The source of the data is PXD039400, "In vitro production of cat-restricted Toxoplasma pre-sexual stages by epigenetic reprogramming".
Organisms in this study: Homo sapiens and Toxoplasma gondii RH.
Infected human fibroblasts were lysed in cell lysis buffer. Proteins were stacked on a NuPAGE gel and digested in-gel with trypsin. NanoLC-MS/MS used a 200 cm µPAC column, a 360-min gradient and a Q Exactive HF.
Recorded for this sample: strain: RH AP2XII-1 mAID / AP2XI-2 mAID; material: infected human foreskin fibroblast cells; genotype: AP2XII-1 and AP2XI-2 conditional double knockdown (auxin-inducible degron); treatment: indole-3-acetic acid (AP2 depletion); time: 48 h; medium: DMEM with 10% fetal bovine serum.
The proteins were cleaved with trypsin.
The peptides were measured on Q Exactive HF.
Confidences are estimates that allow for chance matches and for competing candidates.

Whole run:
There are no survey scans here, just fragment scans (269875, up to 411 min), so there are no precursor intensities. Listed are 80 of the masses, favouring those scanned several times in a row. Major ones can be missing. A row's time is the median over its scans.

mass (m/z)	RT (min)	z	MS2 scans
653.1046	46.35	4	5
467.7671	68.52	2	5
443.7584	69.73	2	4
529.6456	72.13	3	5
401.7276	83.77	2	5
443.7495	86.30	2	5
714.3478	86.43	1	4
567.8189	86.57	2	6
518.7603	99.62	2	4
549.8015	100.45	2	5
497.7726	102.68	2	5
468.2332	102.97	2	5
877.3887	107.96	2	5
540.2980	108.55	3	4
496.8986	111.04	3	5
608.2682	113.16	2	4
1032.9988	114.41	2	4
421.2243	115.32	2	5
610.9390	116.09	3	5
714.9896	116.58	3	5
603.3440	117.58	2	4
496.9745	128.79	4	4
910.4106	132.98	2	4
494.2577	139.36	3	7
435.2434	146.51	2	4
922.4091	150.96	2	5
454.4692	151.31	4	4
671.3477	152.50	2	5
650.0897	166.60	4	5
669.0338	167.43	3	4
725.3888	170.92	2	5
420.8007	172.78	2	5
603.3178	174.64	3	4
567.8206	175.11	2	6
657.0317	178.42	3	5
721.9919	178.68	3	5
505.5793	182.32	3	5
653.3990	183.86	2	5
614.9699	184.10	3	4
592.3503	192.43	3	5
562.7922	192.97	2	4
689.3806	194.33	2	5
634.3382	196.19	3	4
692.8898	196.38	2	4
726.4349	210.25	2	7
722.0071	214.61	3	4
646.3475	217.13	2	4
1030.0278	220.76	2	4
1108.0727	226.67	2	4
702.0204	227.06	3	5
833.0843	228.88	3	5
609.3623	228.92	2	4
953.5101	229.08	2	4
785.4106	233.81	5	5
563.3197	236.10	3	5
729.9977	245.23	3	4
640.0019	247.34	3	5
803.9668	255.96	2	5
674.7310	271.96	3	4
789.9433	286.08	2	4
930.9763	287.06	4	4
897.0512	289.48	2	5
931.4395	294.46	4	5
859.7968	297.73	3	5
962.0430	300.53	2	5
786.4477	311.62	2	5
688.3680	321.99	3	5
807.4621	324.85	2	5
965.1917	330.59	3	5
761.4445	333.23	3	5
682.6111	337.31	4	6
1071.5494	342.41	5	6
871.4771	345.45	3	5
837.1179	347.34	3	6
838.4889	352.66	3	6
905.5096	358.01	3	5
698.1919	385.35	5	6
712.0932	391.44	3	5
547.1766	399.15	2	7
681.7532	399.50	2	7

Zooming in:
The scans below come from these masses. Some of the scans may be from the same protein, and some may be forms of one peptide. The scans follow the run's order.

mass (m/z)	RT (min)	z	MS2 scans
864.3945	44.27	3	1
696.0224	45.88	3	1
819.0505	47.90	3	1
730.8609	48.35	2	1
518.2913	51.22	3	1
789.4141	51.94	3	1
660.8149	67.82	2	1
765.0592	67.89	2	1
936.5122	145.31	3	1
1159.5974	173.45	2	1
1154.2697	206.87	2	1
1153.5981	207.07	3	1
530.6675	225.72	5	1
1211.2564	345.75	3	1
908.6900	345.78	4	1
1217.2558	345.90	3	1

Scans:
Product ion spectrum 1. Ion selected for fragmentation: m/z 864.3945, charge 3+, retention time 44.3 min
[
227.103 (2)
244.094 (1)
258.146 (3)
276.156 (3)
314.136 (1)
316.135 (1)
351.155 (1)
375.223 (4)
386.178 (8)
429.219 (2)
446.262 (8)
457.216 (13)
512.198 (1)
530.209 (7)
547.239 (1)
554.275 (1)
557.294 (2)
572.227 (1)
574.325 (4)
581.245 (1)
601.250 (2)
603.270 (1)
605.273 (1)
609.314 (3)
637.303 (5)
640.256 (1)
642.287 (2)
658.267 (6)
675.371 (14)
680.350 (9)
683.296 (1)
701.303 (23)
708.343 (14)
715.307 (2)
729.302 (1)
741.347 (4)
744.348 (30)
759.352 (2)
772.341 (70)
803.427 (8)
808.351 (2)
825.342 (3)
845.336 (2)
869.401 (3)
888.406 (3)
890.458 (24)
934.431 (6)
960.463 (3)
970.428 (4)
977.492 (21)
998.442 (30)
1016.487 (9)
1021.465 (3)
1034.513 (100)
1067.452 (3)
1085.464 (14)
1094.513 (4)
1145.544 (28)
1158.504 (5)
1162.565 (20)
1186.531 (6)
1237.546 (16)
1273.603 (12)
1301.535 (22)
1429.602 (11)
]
Sequence: GRGDAPM[+15.9949]APESTDQQGSSQTQAVEK [very strong]
Source protein: MIF4G domain-containing protein (TGRH88_082070, A0A7J6K6T4, Toxoplasma gondii)
Assigned peaks:
mz,ion
227.10,int. PE
244.09,int. DQ
258.15,y2-H2O
276.16,y2
314.14,int. PES
316.14,int. APM[+15.9949]
351.16,b7 2+
375.22,y3
386.18,b4
429.22,a5
446.26,y4
457.22,b5
530.21,int. PESTD
554.28,b6
557.29,y5-NH3
574.33,y5
637.30,y12-NH3 2+
658.27,int. PESTDQ
675.37,y6
683.30,b7-H2O
701.30,b7
708.34,b8-CH4SO
715.31,b14 2+
744.35,a8
772.34,b8
803.43,y7
869.40,b9
890.46,y8
960.46,y9-NH3
977.49,y9
998.44,b10
1016.49,y10-H2O
1021.47,b11-CH4SO
1034.51,y10
1067.45,b11-H2O
1085.46,b11
1094.51,y21-H2O 2+
1145.54,y11-NH3
1158.50,b23 2+
1162.57,y11
1186.53,b12
1237.55,b13-CH4SO
1273.60,y12-NH3
1301.54,b13
1429.60,b14

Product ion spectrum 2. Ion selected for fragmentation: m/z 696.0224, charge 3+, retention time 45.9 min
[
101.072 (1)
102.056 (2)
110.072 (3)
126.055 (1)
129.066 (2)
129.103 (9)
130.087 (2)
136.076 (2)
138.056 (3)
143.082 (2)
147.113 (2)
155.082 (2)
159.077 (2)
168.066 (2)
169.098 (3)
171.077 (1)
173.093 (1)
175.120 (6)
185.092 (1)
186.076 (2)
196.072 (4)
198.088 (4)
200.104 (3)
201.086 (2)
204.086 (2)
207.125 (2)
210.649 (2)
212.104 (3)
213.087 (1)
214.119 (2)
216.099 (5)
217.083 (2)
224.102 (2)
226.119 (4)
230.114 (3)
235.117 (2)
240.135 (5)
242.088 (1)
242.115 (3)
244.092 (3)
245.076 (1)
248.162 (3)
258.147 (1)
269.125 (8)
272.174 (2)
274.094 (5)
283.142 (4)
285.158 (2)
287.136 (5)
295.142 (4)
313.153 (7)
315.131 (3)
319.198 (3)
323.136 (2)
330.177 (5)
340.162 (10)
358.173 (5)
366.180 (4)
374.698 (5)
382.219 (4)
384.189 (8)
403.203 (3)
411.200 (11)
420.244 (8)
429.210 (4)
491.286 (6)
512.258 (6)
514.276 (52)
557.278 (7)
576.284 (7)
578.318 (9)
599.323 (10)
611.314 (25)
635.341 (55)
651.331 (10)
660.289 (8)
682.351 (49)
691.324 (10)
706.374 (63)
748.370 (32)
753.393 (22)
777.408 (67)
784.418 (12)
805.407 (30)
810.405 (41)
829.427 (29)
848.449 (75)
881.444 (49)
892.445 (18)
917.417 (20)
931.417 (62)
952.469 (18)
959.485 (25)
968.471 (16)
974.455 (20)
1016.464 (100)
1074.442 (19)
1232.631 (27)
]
Sequence: AGSAAAPAKENAAQAAAGSATATK [very strong]
Source protein: MIF4G domain-containing protein (TGRH88_082070, A0A7J6K6T4, Toxoplasma gondii)
Assigned peaks:
mz,ion
101.07,a2
102.06,Imm-E
129.07,b2
129.10,y1-H2O
130.09,y1-NH3
147.11,y1
198.09,b3-H2O
200.10,int. AAG
212.10,int. SAA-H2O
214.12,int. AAA
216.10,b3
230.11,int. SAA
240.14,int. AAP
248.16,y2
269.13,b4-H2O
287.14,b4
315.13,int. ENA
319.20,y3
330.18,a5
340.16,b5-H2O
358.17,b5
411.20,b6-H2O
420.24,y4
429.21,b6
491.29,y5
578.32,y6
611.31,int. PAKENA
635.34,y7
706.37,y8
777.41,y9
829.43,y18 2+
848.45,y10
959.49,y11-NH3
968.47,b11
1232.63,y14

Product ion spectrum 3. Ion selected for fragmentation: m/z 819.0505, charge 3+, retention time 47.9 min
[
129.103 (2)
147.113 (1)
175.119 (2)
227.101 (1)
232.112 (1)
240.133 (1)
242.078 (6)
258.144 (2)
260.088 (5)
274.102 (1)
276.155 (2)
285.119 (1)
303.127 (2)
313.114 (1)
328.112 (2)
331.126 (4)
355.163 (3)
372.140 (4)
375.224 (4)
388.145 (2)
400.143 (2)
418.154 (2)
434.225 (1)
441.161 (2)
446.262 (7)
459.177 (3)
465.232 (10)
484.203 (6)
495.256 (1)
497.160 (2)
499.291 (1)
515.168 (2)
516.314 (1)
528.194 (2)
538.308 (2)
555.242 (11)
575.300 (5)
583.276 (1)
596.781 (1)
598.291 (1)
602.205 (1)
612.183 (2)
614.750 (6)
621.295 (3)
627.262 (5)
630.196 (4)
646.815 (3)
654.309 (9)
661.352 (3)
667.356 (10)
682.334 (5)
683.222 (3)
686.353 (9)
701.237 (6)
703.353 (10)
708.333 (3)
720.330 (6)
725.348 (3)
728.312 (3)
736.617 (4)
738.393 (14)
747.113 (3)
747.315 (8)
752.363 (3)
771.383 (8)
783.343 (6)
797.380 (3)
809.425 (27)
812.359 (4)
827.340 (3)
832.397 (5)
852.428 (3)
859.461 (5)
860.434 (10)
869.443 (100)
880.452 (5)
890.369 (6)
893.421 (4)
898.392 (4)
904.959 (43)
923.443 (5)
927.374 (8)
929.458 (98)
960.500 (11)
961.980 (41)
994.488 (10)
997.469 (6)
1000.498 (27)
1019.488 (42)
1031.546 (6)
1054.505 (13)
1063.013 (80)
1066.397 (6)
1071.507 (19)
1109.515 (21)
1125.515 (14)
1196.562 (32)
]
Sequence: GSDASDNAPVRGQEAAPEQEAVEK [very strong]
Source protein: MIF4G domain-containing protein (TGRH88_082070, A0A7J6K6T4, Toxoplasma gondii)
Assigned peaks:
mz,ion
129.10,y1-H2O
147.11,y1
227.10,int. PE
240.13,int. AAP
242.08,b3-H2O
258.14,y2-H2O
260.09,b3
274.10,int. SDA
276.16,y2
303.13,a4
313.11,b4-H2O
331.13,b4
355.16,int. PEQ
375.22,y3
388.15,int. ASDN
400.14,b5-H2O
418.15,b5
446.26,y4
465.23,y8 2+
484.20,int. PEQE
515.17,b6-H2O
538.31,int. PVRGQ
555.24,int. PEQEA
575.30,y5
630.20,b7-NH3
654.31,int. PEQEAV
667.36,int. PVRGQE
701.24,b8-NH3
703.35,y6
771.38,y14 2+
832.40,y7
860.43,y16-H2O 2+
869.44,y16 2+
904.96,y17 2+
929.46,y8
961.98,y18 2+
1000.50,y9
1019.49,y19 2+
1054.51,y10-NH3
1063.01,y20 2+

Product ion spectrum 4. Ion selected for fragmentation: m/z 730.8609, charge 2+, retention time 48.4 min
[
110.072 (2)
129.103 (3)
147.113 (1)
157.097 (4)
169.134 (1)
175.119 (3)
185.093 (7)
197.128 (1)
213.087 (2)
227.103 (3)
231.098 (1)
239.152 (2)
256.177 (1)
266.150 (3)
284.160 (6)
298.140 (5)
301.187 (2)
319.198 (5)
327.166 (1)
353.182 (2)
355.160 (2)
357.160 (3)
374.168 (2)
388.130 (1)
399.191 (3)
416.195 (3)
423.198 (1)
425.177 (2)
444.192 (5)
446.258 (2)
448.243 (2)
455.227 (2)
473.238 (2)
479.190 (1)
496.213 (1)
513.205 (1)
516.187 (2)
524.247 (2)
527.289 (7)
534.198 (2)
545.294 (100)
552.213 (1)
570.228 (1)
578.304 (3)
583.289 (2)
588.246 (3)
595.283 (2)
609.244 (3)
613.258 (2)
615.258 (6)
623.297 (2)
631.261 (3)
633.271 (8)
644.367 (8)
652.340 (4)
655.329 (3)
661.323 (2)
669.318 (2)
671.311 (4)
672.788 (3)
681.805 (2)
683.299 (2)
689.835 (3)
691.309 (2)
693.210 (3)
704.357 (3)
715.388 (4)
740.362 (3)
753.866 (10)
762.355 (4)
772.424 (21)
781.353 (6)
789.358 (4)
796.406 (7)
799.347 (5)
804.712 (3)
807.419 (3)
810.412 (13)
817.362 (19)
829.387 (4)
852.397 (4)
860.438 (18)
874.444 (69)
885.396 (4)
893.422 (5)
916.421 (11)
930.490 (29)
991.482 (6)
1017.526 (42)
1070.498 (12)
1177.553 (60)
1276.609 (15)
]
Sequence: SPVC[+57.0215]SGTGAVPEATK [very strong]
Source protein: MIF4G domain-containing protein (TGRH88_082070, A0A7J6K6T4, Toxoplasma gondii)
Assigned peaks:
mz,ion
129.10,y1-H2O
147.11,y1
157.10,a2
169.13,int. PV-CO
185.09,b2
197.13,int. PV
227.10,int. PE
266.15,b3-H2O
284.16,b3
298.14,int. PEA
301.19,y3-H2O
319.20,y3
357.16,int. PVC[+57.0215]
399.19,int. PEAT
416.20,a4
444.19,b4
448.24,y4
527.29,y5-H2O
545.29,y5
570.23,b6-H2O
588.25,b6
644.37,y6
772.42,y8
789.36,a9
799.35,b9-H2O
817.36,b9
916.42,b10
930.49,y10
1017.53,y11
1177.55,y12
1276.61,y13

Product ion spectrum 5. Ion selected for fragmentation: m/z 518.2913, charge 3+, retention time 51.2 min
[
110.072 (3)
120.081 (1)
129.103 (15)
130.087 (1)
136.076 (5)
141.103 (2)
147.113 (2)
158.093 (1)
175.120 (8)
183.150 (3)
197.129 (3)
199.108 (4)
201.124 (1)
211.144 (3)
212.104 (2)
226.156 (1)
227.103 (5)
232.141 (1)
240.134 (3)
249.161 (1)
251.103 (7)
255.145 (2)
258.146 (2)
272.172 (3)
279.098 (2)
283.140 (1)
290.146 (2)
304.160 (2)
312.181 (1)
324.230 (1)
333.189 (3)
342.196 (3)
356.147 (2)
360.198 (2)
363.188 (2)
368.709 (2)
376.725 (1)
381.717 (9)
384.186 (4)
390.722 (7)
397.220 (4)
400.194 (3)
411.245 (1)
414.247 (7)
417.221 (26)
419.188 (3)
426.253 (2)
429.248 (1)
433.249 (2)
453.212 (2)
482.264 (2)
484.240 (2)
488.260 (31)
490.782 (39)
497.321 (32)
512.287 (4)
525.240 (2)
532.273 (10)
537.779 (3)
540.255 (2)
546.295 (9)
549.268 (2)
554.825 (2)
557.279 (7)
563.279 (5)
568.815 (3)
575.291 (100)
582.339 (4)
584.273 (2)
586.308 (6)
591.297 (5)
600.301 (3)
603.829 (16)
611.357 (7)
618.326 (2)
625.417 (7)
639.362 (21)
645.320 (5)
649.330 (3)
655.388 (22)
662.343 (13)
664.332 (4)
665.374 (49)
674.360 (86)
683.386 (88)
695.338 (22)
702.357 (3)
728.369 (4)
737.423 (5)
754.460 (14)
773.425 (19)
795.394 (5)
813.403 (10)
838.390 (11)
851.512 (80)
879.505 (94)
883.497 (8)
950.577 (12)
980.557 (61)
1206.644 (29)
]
Sequence: GSIRPATPVVSAGQGR [very strong]
Source protein: MIF4G domain-containing protein (TGRH88_082070, A0A7J6K6T4, Toxoplasma gondii)
Assigned peaks:
mz,ion
158.09,y1-NH3
175.12,y1
197.13,int. PV
199.11,int. TP
201.12,int. SI
232.14,y2
240.13,b3-H2O
258.15,b3
333.19,b7-H2O 2+
342.20,b7 2+
360.20,y3
381.72,b8-H2O 2+
390.72,b8 2+
397.22,b4-NH3
400.19,y4-NH3
414.25,b4
417.22,y4
488.26,y5
512.29,prec-H2O 3+
557.28,y6-H2O
575.29,y6
582.34,b6
639.36,y13-H2O 2+
655.39,a7
665.37,b7-H2O
674.36,y7
683.39,b7
773.43,y8
851.51,a9
879.51,b9

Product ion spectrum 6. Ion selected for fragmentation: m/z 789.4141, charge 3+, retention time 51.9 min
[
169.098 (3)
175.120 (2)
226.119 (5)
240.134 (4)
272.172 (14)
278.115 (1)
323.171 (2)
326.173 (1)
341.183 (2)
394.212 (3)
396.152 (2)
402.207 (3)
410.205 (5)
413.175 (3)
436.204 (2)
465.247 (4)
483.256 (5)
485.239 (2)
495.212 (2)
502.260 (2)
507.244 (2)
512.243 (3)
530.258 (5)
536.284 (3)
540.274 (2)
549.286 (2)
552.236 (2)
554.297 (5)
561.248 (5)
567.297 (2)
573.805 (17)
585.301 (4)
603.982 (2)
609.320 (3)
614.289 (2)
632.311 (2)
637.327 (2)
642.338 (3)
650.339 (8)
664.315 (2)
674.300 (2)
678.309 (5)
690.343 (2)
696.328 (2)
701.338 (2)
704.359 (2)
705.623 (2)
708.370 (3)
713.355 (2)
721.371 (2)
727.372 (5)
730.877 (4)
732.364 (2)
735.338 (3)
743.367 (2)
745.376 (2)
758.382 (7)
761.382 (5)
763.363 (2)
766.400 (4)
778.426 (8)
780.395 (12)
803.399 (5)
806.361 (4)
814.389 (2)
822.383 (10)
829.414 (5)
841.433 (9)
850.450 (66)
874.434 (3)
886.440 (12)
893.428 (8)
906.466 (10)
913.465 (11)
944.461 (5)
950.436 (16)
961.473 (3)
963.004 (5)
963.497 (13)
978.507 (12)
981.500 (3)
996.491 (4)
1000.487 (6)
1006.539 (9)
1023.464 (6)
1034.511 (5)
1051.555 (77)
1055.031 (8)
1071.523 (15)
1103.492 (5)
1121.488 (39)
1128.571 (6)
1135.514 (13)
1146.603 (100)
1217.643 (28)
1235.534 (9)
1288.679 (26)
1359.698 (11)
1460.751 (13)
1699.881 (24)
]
Sequence: VSAPSPQPAATAAAPAAEKTESVSK [very strong]
Source protein: MIF4G domain-containing protein (TGRH88_082070, A0A7J6K6T4, Toxoplasma gondii)
Assigned peaks:
mz,ion
169.10,b2-H2O
226.12,int. PQ
240.13,b3-H2O
323.17,int. PQP
341.18,int. PAAT
410.21,int. PSPQ
465.25,int. PQPAA
483.26,int. PAATAA
549.29,y5
573.81,y11 2+
609.32,y12 2+
650.34,y6
727.37,y23 3+
730.88,y15 2+
766.40,y16 2+
778.43,y7
841.43,y18-H2O 2+
850.45,y18 2+
906.47,b10
961.47,y9-NH3
963.00,y20 2+
978.51,y9
1055.03,y22 2+
1128.57,y11-H2O
1146.60,y11
1217.64,y12
1288.68,y13
1359.70,y14
1460.75,y15
1699.88,y18

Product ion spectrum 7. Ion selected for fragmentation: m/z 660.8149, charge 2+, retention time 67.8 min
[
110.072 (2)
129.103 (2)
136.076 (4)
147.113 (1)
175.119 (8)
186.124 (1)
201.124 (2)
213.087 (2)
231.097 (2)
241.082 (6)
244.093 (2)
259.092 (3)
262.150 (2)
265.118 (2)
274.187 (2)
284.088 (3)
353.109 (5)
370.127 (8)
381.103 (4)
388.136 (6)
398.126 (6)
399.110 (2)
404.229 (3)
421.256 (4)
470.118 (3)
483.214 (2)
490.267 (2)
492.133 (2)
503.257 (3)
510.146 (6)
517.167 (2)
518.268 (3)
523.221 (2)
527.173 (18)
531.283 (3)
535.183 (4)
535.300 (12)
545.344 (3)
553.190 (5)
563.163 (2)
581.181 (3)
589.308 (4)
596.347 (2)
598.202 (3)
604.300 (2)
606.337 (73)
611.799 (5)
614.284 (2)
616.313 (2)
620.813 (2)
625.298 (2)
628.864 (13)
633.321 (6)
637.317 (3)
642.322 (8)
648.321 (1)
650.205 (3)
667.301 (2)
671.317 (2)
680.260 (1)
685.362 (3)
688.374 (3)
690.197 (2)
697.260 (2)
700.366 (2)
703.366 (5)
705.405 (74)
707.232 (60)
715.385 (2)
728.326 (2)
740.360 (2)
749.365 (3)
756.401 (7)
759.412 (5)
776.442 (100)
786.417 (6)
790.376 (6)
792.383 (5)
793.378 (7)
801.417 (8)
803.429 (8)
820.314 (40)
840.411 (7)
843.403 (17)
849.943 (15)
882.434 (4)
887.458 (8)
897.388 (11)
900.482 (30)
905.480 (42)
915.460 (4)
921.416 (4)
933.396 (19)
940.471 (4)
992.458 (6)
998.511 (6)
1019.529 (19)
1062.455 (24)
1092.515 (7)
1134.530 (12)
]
Sequence: EGDNEAVANFVR [very strong]
Source protein: MIF4G domain-containing protein (TGRH88_082070, A0A7J6K6T4, Toxoplasma gondii)
Assigned peaks:
mz,ion
175.12,y1
244.09,int. NE
274.19,y2
284.09,b3-H2O
404.23,y3-NH3
421.26,y3
518.27,y4-NH3
527.17,b5-H2O
535.30,y4
589.31,y5-NH3
606.34,y5
688.37,y6-NH3
705.41,y6
759.41,y7-NH3
776.44,y7
905.48,y8
1019.53,y9

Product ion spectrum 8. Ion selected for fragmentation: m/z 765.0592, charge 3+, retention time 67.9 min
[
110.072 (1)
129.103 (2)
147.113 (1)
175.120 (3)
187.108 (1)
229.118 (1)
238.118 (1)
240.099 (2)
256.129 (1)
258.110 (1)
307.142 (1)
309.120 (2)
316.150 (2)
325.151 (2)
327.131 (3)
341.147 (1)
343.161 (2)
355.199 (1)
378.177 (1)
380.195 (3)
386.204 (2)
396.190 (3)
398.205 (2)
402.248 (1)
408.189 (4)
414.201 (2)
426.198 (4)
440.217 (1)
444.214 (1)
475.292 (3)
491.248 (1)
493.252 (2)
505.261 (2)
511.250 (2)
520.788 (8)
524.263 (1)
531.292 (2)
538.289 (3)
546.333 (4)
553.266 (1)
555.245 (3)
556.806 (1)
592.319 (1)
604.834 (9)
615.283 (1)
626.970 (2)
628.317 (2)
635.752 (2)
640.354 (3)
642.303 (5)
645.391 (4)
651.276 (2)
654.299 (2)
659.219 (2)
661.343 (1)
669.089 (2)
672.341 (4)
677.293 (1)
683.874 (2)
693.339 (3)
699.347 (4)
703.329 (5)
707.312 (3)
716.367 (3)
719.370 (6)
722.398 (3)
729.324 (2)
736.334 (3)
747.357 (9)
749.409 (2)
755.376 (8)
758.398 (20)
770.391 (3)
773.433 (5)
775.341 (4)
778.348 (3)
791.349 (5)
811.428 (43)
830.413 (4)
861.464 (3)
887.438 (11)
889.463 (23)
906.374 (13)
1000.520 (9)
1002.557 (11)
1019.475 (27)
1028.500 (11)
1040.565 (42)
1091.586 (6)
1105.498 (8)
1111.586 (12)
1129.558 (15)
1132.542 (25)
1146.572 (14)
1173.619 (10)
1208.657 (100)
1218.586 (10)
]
Sequence: EQSVEVPSASAPAPGKPTGWAAR [very strong]
Source protein: MIF4G domain-containing protein (TGRH88_082070, A0A7J6K6T4, Toxoplasma gondii)
Assigned peaks:
mz,ion
175.12,y1
187.11,int. SV
229.12,int. VE
238.12,int. PSA-H2O
240.10,b2-H2O
256.13,int. PSA
258.11,b2
316.15,int. SVE
327.13,b3-H2O
343.16,int. PSAS
355.20,int. VPSA
414.20,int. PSASA
426.20,b4-H2O
444.21,b4
511.25,int. PSASAP
520.79,y10 2+
555.25,b5-H2O
604.83,y12 2+
640.35,y13 2+
661.34,y6
683.87,y14 2+
758.40,y7
811.43,y17 2+
887.44,b19-NH3 2+
1040.57,y10
1208.66,y12

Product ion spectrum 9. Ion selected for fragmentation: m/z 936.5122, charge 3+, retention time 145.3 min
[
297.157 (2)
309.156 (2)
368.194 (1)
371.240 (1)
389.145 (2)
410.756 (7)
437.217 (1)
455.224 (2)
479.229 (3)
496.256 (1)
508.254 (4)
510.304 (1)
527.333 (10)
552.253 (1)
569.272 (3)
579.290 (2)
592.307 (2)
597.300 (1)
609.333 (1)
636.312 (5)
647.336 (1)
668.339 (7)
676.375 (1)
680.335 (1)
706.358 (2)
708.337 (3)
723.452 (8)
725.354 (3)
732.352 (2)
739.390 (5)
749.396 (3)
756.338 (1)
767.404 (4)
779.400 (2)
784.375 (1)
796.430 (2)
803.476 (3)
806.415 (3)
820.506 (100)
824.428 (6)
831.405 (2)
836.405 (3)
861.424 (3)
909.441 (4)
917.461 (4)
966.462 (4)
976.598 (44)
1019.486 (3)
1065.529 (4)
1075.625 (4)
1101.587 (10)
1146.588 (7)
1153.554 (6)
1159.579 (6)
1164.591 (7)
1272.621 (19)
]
Sequence: SAPAQAAGLGPATAPGATQNVGVPPVPGVVR [strong]
Source protein: MIF4G domain-containing protein (TGRH88_082070, A0A7J6K6T4, Toxoplasma gondii)
Assigned peaks:
mz,ion
297.16,int. PAQ
309.16,b4-H2O
368.19,int. APAQ
410.76,y8 2+
437.22,b5-H2O
455.22,b5
496.26,int. PAQAAG
508.25,b6-H2O
510.30,y5-NH3
527.33,y5
569.27,int. PGATQN
579.29,b7-H2O
597.30,b7
636.31,b8-H2O
723.45,y7
749.40,b9-H2O
767.40,b9
796.43,a10
803.48,y8-NH3
806.42,b10-H2O
820.51,y8
824.43,b10
976.60,y10
1146.59,b14-H2O

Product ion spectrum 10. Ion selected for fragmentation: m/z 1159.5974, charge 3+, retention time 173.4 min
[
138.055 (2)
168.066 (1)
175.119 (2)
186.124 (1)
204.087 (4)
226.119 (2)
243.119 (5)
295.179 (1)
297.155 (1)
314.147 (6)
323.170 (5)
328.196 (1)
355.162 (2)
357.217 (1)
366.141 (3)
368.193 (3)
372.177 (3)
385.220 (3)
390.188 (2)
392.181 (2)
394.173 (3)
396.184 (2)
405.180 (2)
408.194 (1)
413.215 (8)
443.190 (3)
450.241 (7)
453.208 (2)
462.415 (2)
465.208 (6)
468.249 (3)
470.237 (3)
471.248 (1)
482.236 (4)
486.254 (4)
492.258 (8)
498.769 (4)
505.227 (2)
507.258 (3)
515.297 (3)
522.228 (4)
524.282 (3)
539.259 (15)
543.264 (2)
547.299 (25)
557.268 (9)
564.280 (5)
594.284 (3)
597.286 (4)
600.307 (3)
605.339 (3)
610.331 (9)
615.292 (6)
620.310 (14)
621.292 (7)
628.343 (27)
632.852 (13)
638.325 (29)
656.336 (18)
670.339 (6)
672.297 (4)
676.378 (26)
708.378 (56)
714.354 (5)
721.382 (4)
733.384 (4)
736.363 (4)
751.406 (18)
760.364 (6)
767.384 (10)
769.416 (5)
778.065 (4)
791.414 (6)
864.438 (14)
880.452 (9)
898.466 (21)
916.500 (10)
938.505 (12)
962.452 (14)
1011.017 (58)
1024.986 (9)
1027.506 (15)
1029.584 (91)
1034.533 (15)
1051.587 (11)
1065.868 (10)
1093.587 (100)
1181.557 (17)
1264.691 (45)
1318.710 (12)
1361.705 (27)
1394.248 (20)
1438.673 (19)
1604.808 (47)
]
Sequence: NAQEFVPGRPFVVYPSSPSPPGAPPPPM[+15.9949]AGALAR with an M+2 precursor [moderate]
Source protein: MIF4G domain-containing protein (TGRH88_082070, A0A7J6K6T4, Toxoplasma gondii), if the peptide is right
Assigned peaks:
mz,ion
175.12,y1
226.12,int. PGA
314.15,b3
323.17,int. PPGA
405.18,int. QEF
443.19,b4
450.24,y9 2+
498.77,y10 2+
507.26,int. PSPPGA
515.30,y11-CH4SO 2+
547.30,y11 2+
672.30,b6-NH3
676.38,y15-CH4SO 2+
708.38,y15 2+
721.38,b13 2+
791.41,y17-H2O 2+
1029.58,y11-CH4SO
1093.59,y11
1318.71,y14
1604.81,b14

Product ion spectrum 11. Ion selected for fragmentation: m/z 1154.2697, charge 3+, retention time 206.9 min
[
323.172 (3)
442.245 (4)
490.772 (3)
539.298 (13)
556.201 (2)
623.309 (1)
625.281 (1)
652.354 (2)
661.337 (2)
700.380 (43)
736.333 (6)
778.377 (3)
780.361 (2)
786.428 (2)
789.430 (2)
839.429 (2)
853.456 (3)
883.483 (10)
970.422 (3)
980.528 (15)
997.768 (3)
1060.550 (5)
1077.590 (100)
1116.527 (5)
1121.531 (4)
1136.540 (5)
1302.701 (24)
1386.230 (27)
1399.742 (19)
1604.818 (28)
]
Sequence: NAQEFVPGRPFVVYPSSPSPPGAPPPPMAGALAR with an M+2 precursor [weak]
Source protein: MIF4G domain-containing protein (TGRH88_082070, A0A7J6K6T4, Toxoplasma gondii), if the peptide is right
Assigned peaks:
mz,ion
323.17,int. PPGA
442.25,y9 2+
490.77,y10 2+
539.30,y11 2+
700.38,y15 2+
786.43,y8
883.48,y9
980.53,y10
1077.59,y11
1302.70,y14
1399.74,y15
1604.82,b14

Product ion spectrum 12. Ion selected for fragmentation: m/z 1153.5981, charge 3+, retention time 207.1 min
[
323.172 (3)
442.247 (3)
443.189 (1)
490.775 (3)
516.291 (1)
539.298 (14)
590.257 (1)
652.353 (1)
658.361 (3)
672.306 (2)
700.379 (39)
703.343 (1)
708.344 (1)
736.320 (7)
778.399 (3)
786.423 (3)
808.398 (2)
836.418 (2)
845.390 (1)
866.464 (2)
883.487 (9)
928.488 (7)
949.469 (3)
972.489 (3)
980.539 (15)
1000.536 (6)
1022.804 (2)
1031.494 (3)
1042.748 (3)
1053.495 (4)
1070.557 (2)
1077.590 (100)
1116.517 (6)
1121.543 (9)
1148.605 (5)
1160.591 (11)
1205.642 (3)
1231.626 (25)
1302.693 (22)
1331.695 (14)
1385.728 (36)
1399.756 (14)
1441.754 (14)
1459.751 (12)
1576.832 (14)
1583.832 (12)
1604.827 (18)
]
Sequence: NAQEFVPGRPFVVYPSSPSPPGAPPPPMAGALAR [strong]
Source protein: MIF4G domain-containing protein (TGRH88_082070, A0A7J6K6T4, Toxoplasma gondii)
Assigned peaks:
mz,ion
323.17,int. PPGA
442.25,y9 2+
443.19,b4
490.78,y10 2+
539.30,y11 2+
590.26,b5
672.31,b6-NH3
700.38,y15 2+
786.42,y8
866.46,y9-NH3
883.49,y9
980.54,y10
1077.59,y11
1148.61,y12
1205.64,y13
1231.63,b24-NH3 2+
1302.69,y14
1385.73,b27 2+
1399.76,y15
1441.75,b13
1576.83,a14
1583.83,y17
1604.83,b14

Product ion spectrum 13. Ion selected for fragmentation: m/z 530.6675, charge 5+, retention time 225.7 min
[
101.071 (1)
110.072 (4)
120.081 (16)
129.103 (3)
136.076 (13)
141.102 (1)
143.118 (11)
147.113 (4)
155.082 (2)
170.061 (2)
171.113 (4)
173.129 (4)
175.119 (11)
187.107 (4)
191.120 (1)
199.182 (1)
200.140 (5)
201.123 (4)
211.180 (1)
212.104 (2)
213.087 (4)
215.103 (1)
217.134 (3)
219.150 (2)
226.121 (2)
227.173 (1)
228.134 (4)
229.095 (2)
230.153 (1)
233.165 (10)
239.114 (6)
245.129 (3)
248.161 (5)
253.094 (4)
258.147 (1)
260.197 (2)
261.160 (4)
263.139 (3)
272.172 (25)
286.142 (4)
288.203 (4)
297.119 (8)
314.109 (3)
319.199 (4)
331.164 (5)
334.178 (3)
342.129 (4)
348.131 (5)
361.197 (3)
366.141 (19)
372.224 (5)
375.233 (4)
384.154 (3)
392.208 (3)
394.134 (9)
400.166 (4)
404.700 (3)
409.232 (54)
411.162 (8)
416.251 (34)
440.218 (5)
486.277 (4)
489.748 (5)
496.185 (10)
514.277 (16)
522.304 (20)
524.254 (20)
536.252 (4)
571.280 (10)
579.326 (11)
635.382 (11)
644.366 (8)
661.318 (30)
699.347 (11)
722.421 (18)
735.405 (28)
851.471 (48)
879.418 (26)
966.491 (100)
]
Sequence: FLQTQDDRPFFLYVAFHDPHR [strong]
Source protein: N-sulphoglucosamine sulphohydrolase (SGSH, P51688, Homo sapiens)
Assigned peaks:
mz,ion
101.07,Imm-Q
110.07,Imm-H
120.08,Imm-F
136.08,Imm-Y
175.12,y1
233.17,a2
261.16,b2
331.16,y5 2+
334.18,int. YVA
392.21,y3-NH3
400.17,int. FHD
404.70,y6 2+
409.23,y3
440.22,y7 2+
489.75,y8 2+
524.25,y4
571.28,y9 2+
661.32,y5
879.42,y7

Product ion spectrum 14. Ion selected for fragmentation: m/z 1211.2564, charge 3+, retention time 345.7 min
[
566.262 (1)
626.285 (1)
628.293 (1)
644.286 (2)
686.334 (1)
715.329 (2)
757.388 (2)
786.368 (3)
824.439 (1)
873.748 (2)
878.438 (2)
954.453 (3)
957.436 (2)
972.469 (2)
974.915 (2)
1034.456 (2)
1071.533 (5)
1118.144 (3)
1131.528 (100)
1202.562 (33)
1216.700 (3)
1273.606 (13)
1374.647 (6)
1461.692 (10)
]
Sequence: EVASAGEAASVVELSQEVAEAAASTAAPSGPMTWAER with an M+1 precursor [strong]
Source protein: MIF4G domain-containing protein (TGRH88_082070, A0A7J6K6T4, Toxoplasma gondii)
Assigned peaks:
mz,ion
566.26,y10 2+
626.29,b7-H2O
628.29,y12-H2O 2+
644.29,b7
715.33,b8
786.37,b9
954.45,b11-H2O
972.47,b11
1034.46,y9
1071.53,b12
1131.53,y10
1202.56,y11
1273.61,y12
1374.65,y13
1461.69,y14

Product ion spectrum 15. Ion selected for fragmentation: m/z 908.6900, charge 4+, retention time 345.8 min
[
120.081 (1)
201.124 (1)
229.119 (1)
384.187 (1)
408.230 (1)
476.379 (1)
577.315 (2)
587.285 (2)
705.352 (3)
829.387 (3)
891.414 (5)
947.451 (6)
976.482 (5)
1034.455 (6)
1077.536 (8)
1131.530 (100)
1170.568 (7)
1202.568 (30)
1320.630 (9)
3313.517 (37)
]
Sequence: EVASAGEAASVVELSQEVAEAAASTAAPSGPMTWAER with an M+1 precursor [weak]
Source protein: MIF4G domain-containing protein (TGRH88_082070, A0A7J6K6T4, Toxoplasma gondii), if the peptide is right
Assigned peaks:
mz,ion
201.12,a2
229.12,b2
829.39,y17-NH3 2+
947.45,y8
1131.53,y10
1202.57,y11

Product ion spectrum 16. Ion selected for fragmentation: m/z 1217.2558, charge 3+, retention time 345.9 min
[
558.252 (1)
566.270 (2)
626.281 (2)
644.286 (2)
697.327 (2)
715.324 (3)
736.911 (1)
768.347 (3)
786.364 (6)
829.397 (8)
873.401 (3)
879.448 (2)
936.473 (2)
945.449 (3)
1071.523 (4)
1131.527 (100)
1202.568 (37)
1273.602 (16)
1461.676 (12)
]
Sequence: EVASAGEAASVVELSQEVAEAAASTAAPSGPM[+15.9949]TWAER with an M+3 precursor [weak]
Source protein: MIF4G domain-containing protein (TGRH88_082070, A0A7J6K6T4, Toxoplasma gondii), if the peptide is right
Assigned peaks:
mz,ion
626.28,b7-H2O
644.29,b7
697.33,b8-H2O
715.32,b8
768.35,b9-H2O
786.36,b9
873.40,b10
1071.52,b12

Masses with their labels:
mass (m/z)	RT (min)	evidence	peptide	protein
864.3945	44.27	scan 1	GRGDAPM[+15.9949]APESTDQQGSSQTQAVEK	MIF4G domain-containing protein (A0A7J6K6T4)
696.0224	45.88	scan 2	AGSAAAPAKENAAQAAAGSATATK	MIF4G domain-containing protein (A0A7J6K6T4)
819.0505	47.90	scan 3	GSDASDNAPVRGQEAAPEQEAVEK	MIF4G domain-containing protein (A0A7J6K6T4)
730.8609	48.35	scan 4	SPVC[+57.0215]SGTGAVPEATK	MIF4G domain-containing protein (A0A7J6K6T4)
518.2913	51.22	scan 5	GSIRPATPVVSAGQGR	MIF4G domain-containing protein (A0A7J6K6T4)
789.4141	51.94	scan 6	VSAPSPQPAATAAAPAAEKTESVSK	MIF4G domain-containing protein (A0A7J6K6T4)
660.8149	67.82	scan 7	EGDNEAVANFVR	MIF4G domain-containing protein (A0A7J6K6T4)
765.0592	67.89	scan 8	EQSVEVPSASAPAPGKPTGWAAR	MIF4G domain-containing protein (A0A7J6K6T4)
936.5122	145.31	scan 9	SAPAQAAGLGPATAPGATQNVGVPPVPGVVR	MIF4G domain-containing protein (A0A7J6K6T4)
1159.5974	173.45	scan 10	NAQEFVPGRPFVVYPSSPSPPGAPPPPM[+15.9949]AGALAR with an M+2 precursor (uncertain)	MIF4G domain-containing protein (A0A7J6K6T4), if the peptide is right
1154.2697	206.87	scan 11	NAQEFVPGRPFVVYPSSPSPPGAPPPPMAGALAR with an M+2 precursor (uncertain)	MIF4G domain-containing protein (A0A7J6K6T4), if the peptide is right
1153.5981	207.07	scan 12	NAQEFVPGRPFVVYPSSPSPPGAPPPPMAGALAR	MIF4G domain-containing protein (A0A7J6K6T4)
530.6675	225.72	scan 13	FLQTQDDRPFFLYVAFHDPHR	SGSH
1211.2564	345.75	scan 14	EVASAGEAASVVELSQEVAEAAASTAAPSGPMTWAER with an M+1 precursor	MIF4G domain-containing protein (A0A7J6K6T4)
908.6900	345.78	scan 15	EVASAGEAASVVELSQEVAEAAASTAAPSGPMTWAER with an M+1 precursor (uncertain)	MIF4G domain-containing protein (A0A7J6K6T4), if the peptide is right
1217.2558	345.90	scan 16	EVASAGEAASVVELSQEVAEAAASTAAPSGPM[+15.9949]TWAER with an M+3 precursor (uncertain)	MIF4G domain-containing protein (A0A7J6K6T4), if the peptide is right

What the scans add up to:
- Scans 1, 2, 3, 4, 5, 6, 7, 8, 9, 12 and 14: 11 peptides of MIF4G domain-containing protein (TGRH88_082070, A0A7J6K6T4, Toxoplasma gondii). These scans cover residues 337-401, 761-775, 849-872, 895-910, 921-944, 1018-1042, 1045-1092, 1097-1108 and 1124-1160 of its 2668 residues. Scans 10, 11, 15 and 16 may belong here too.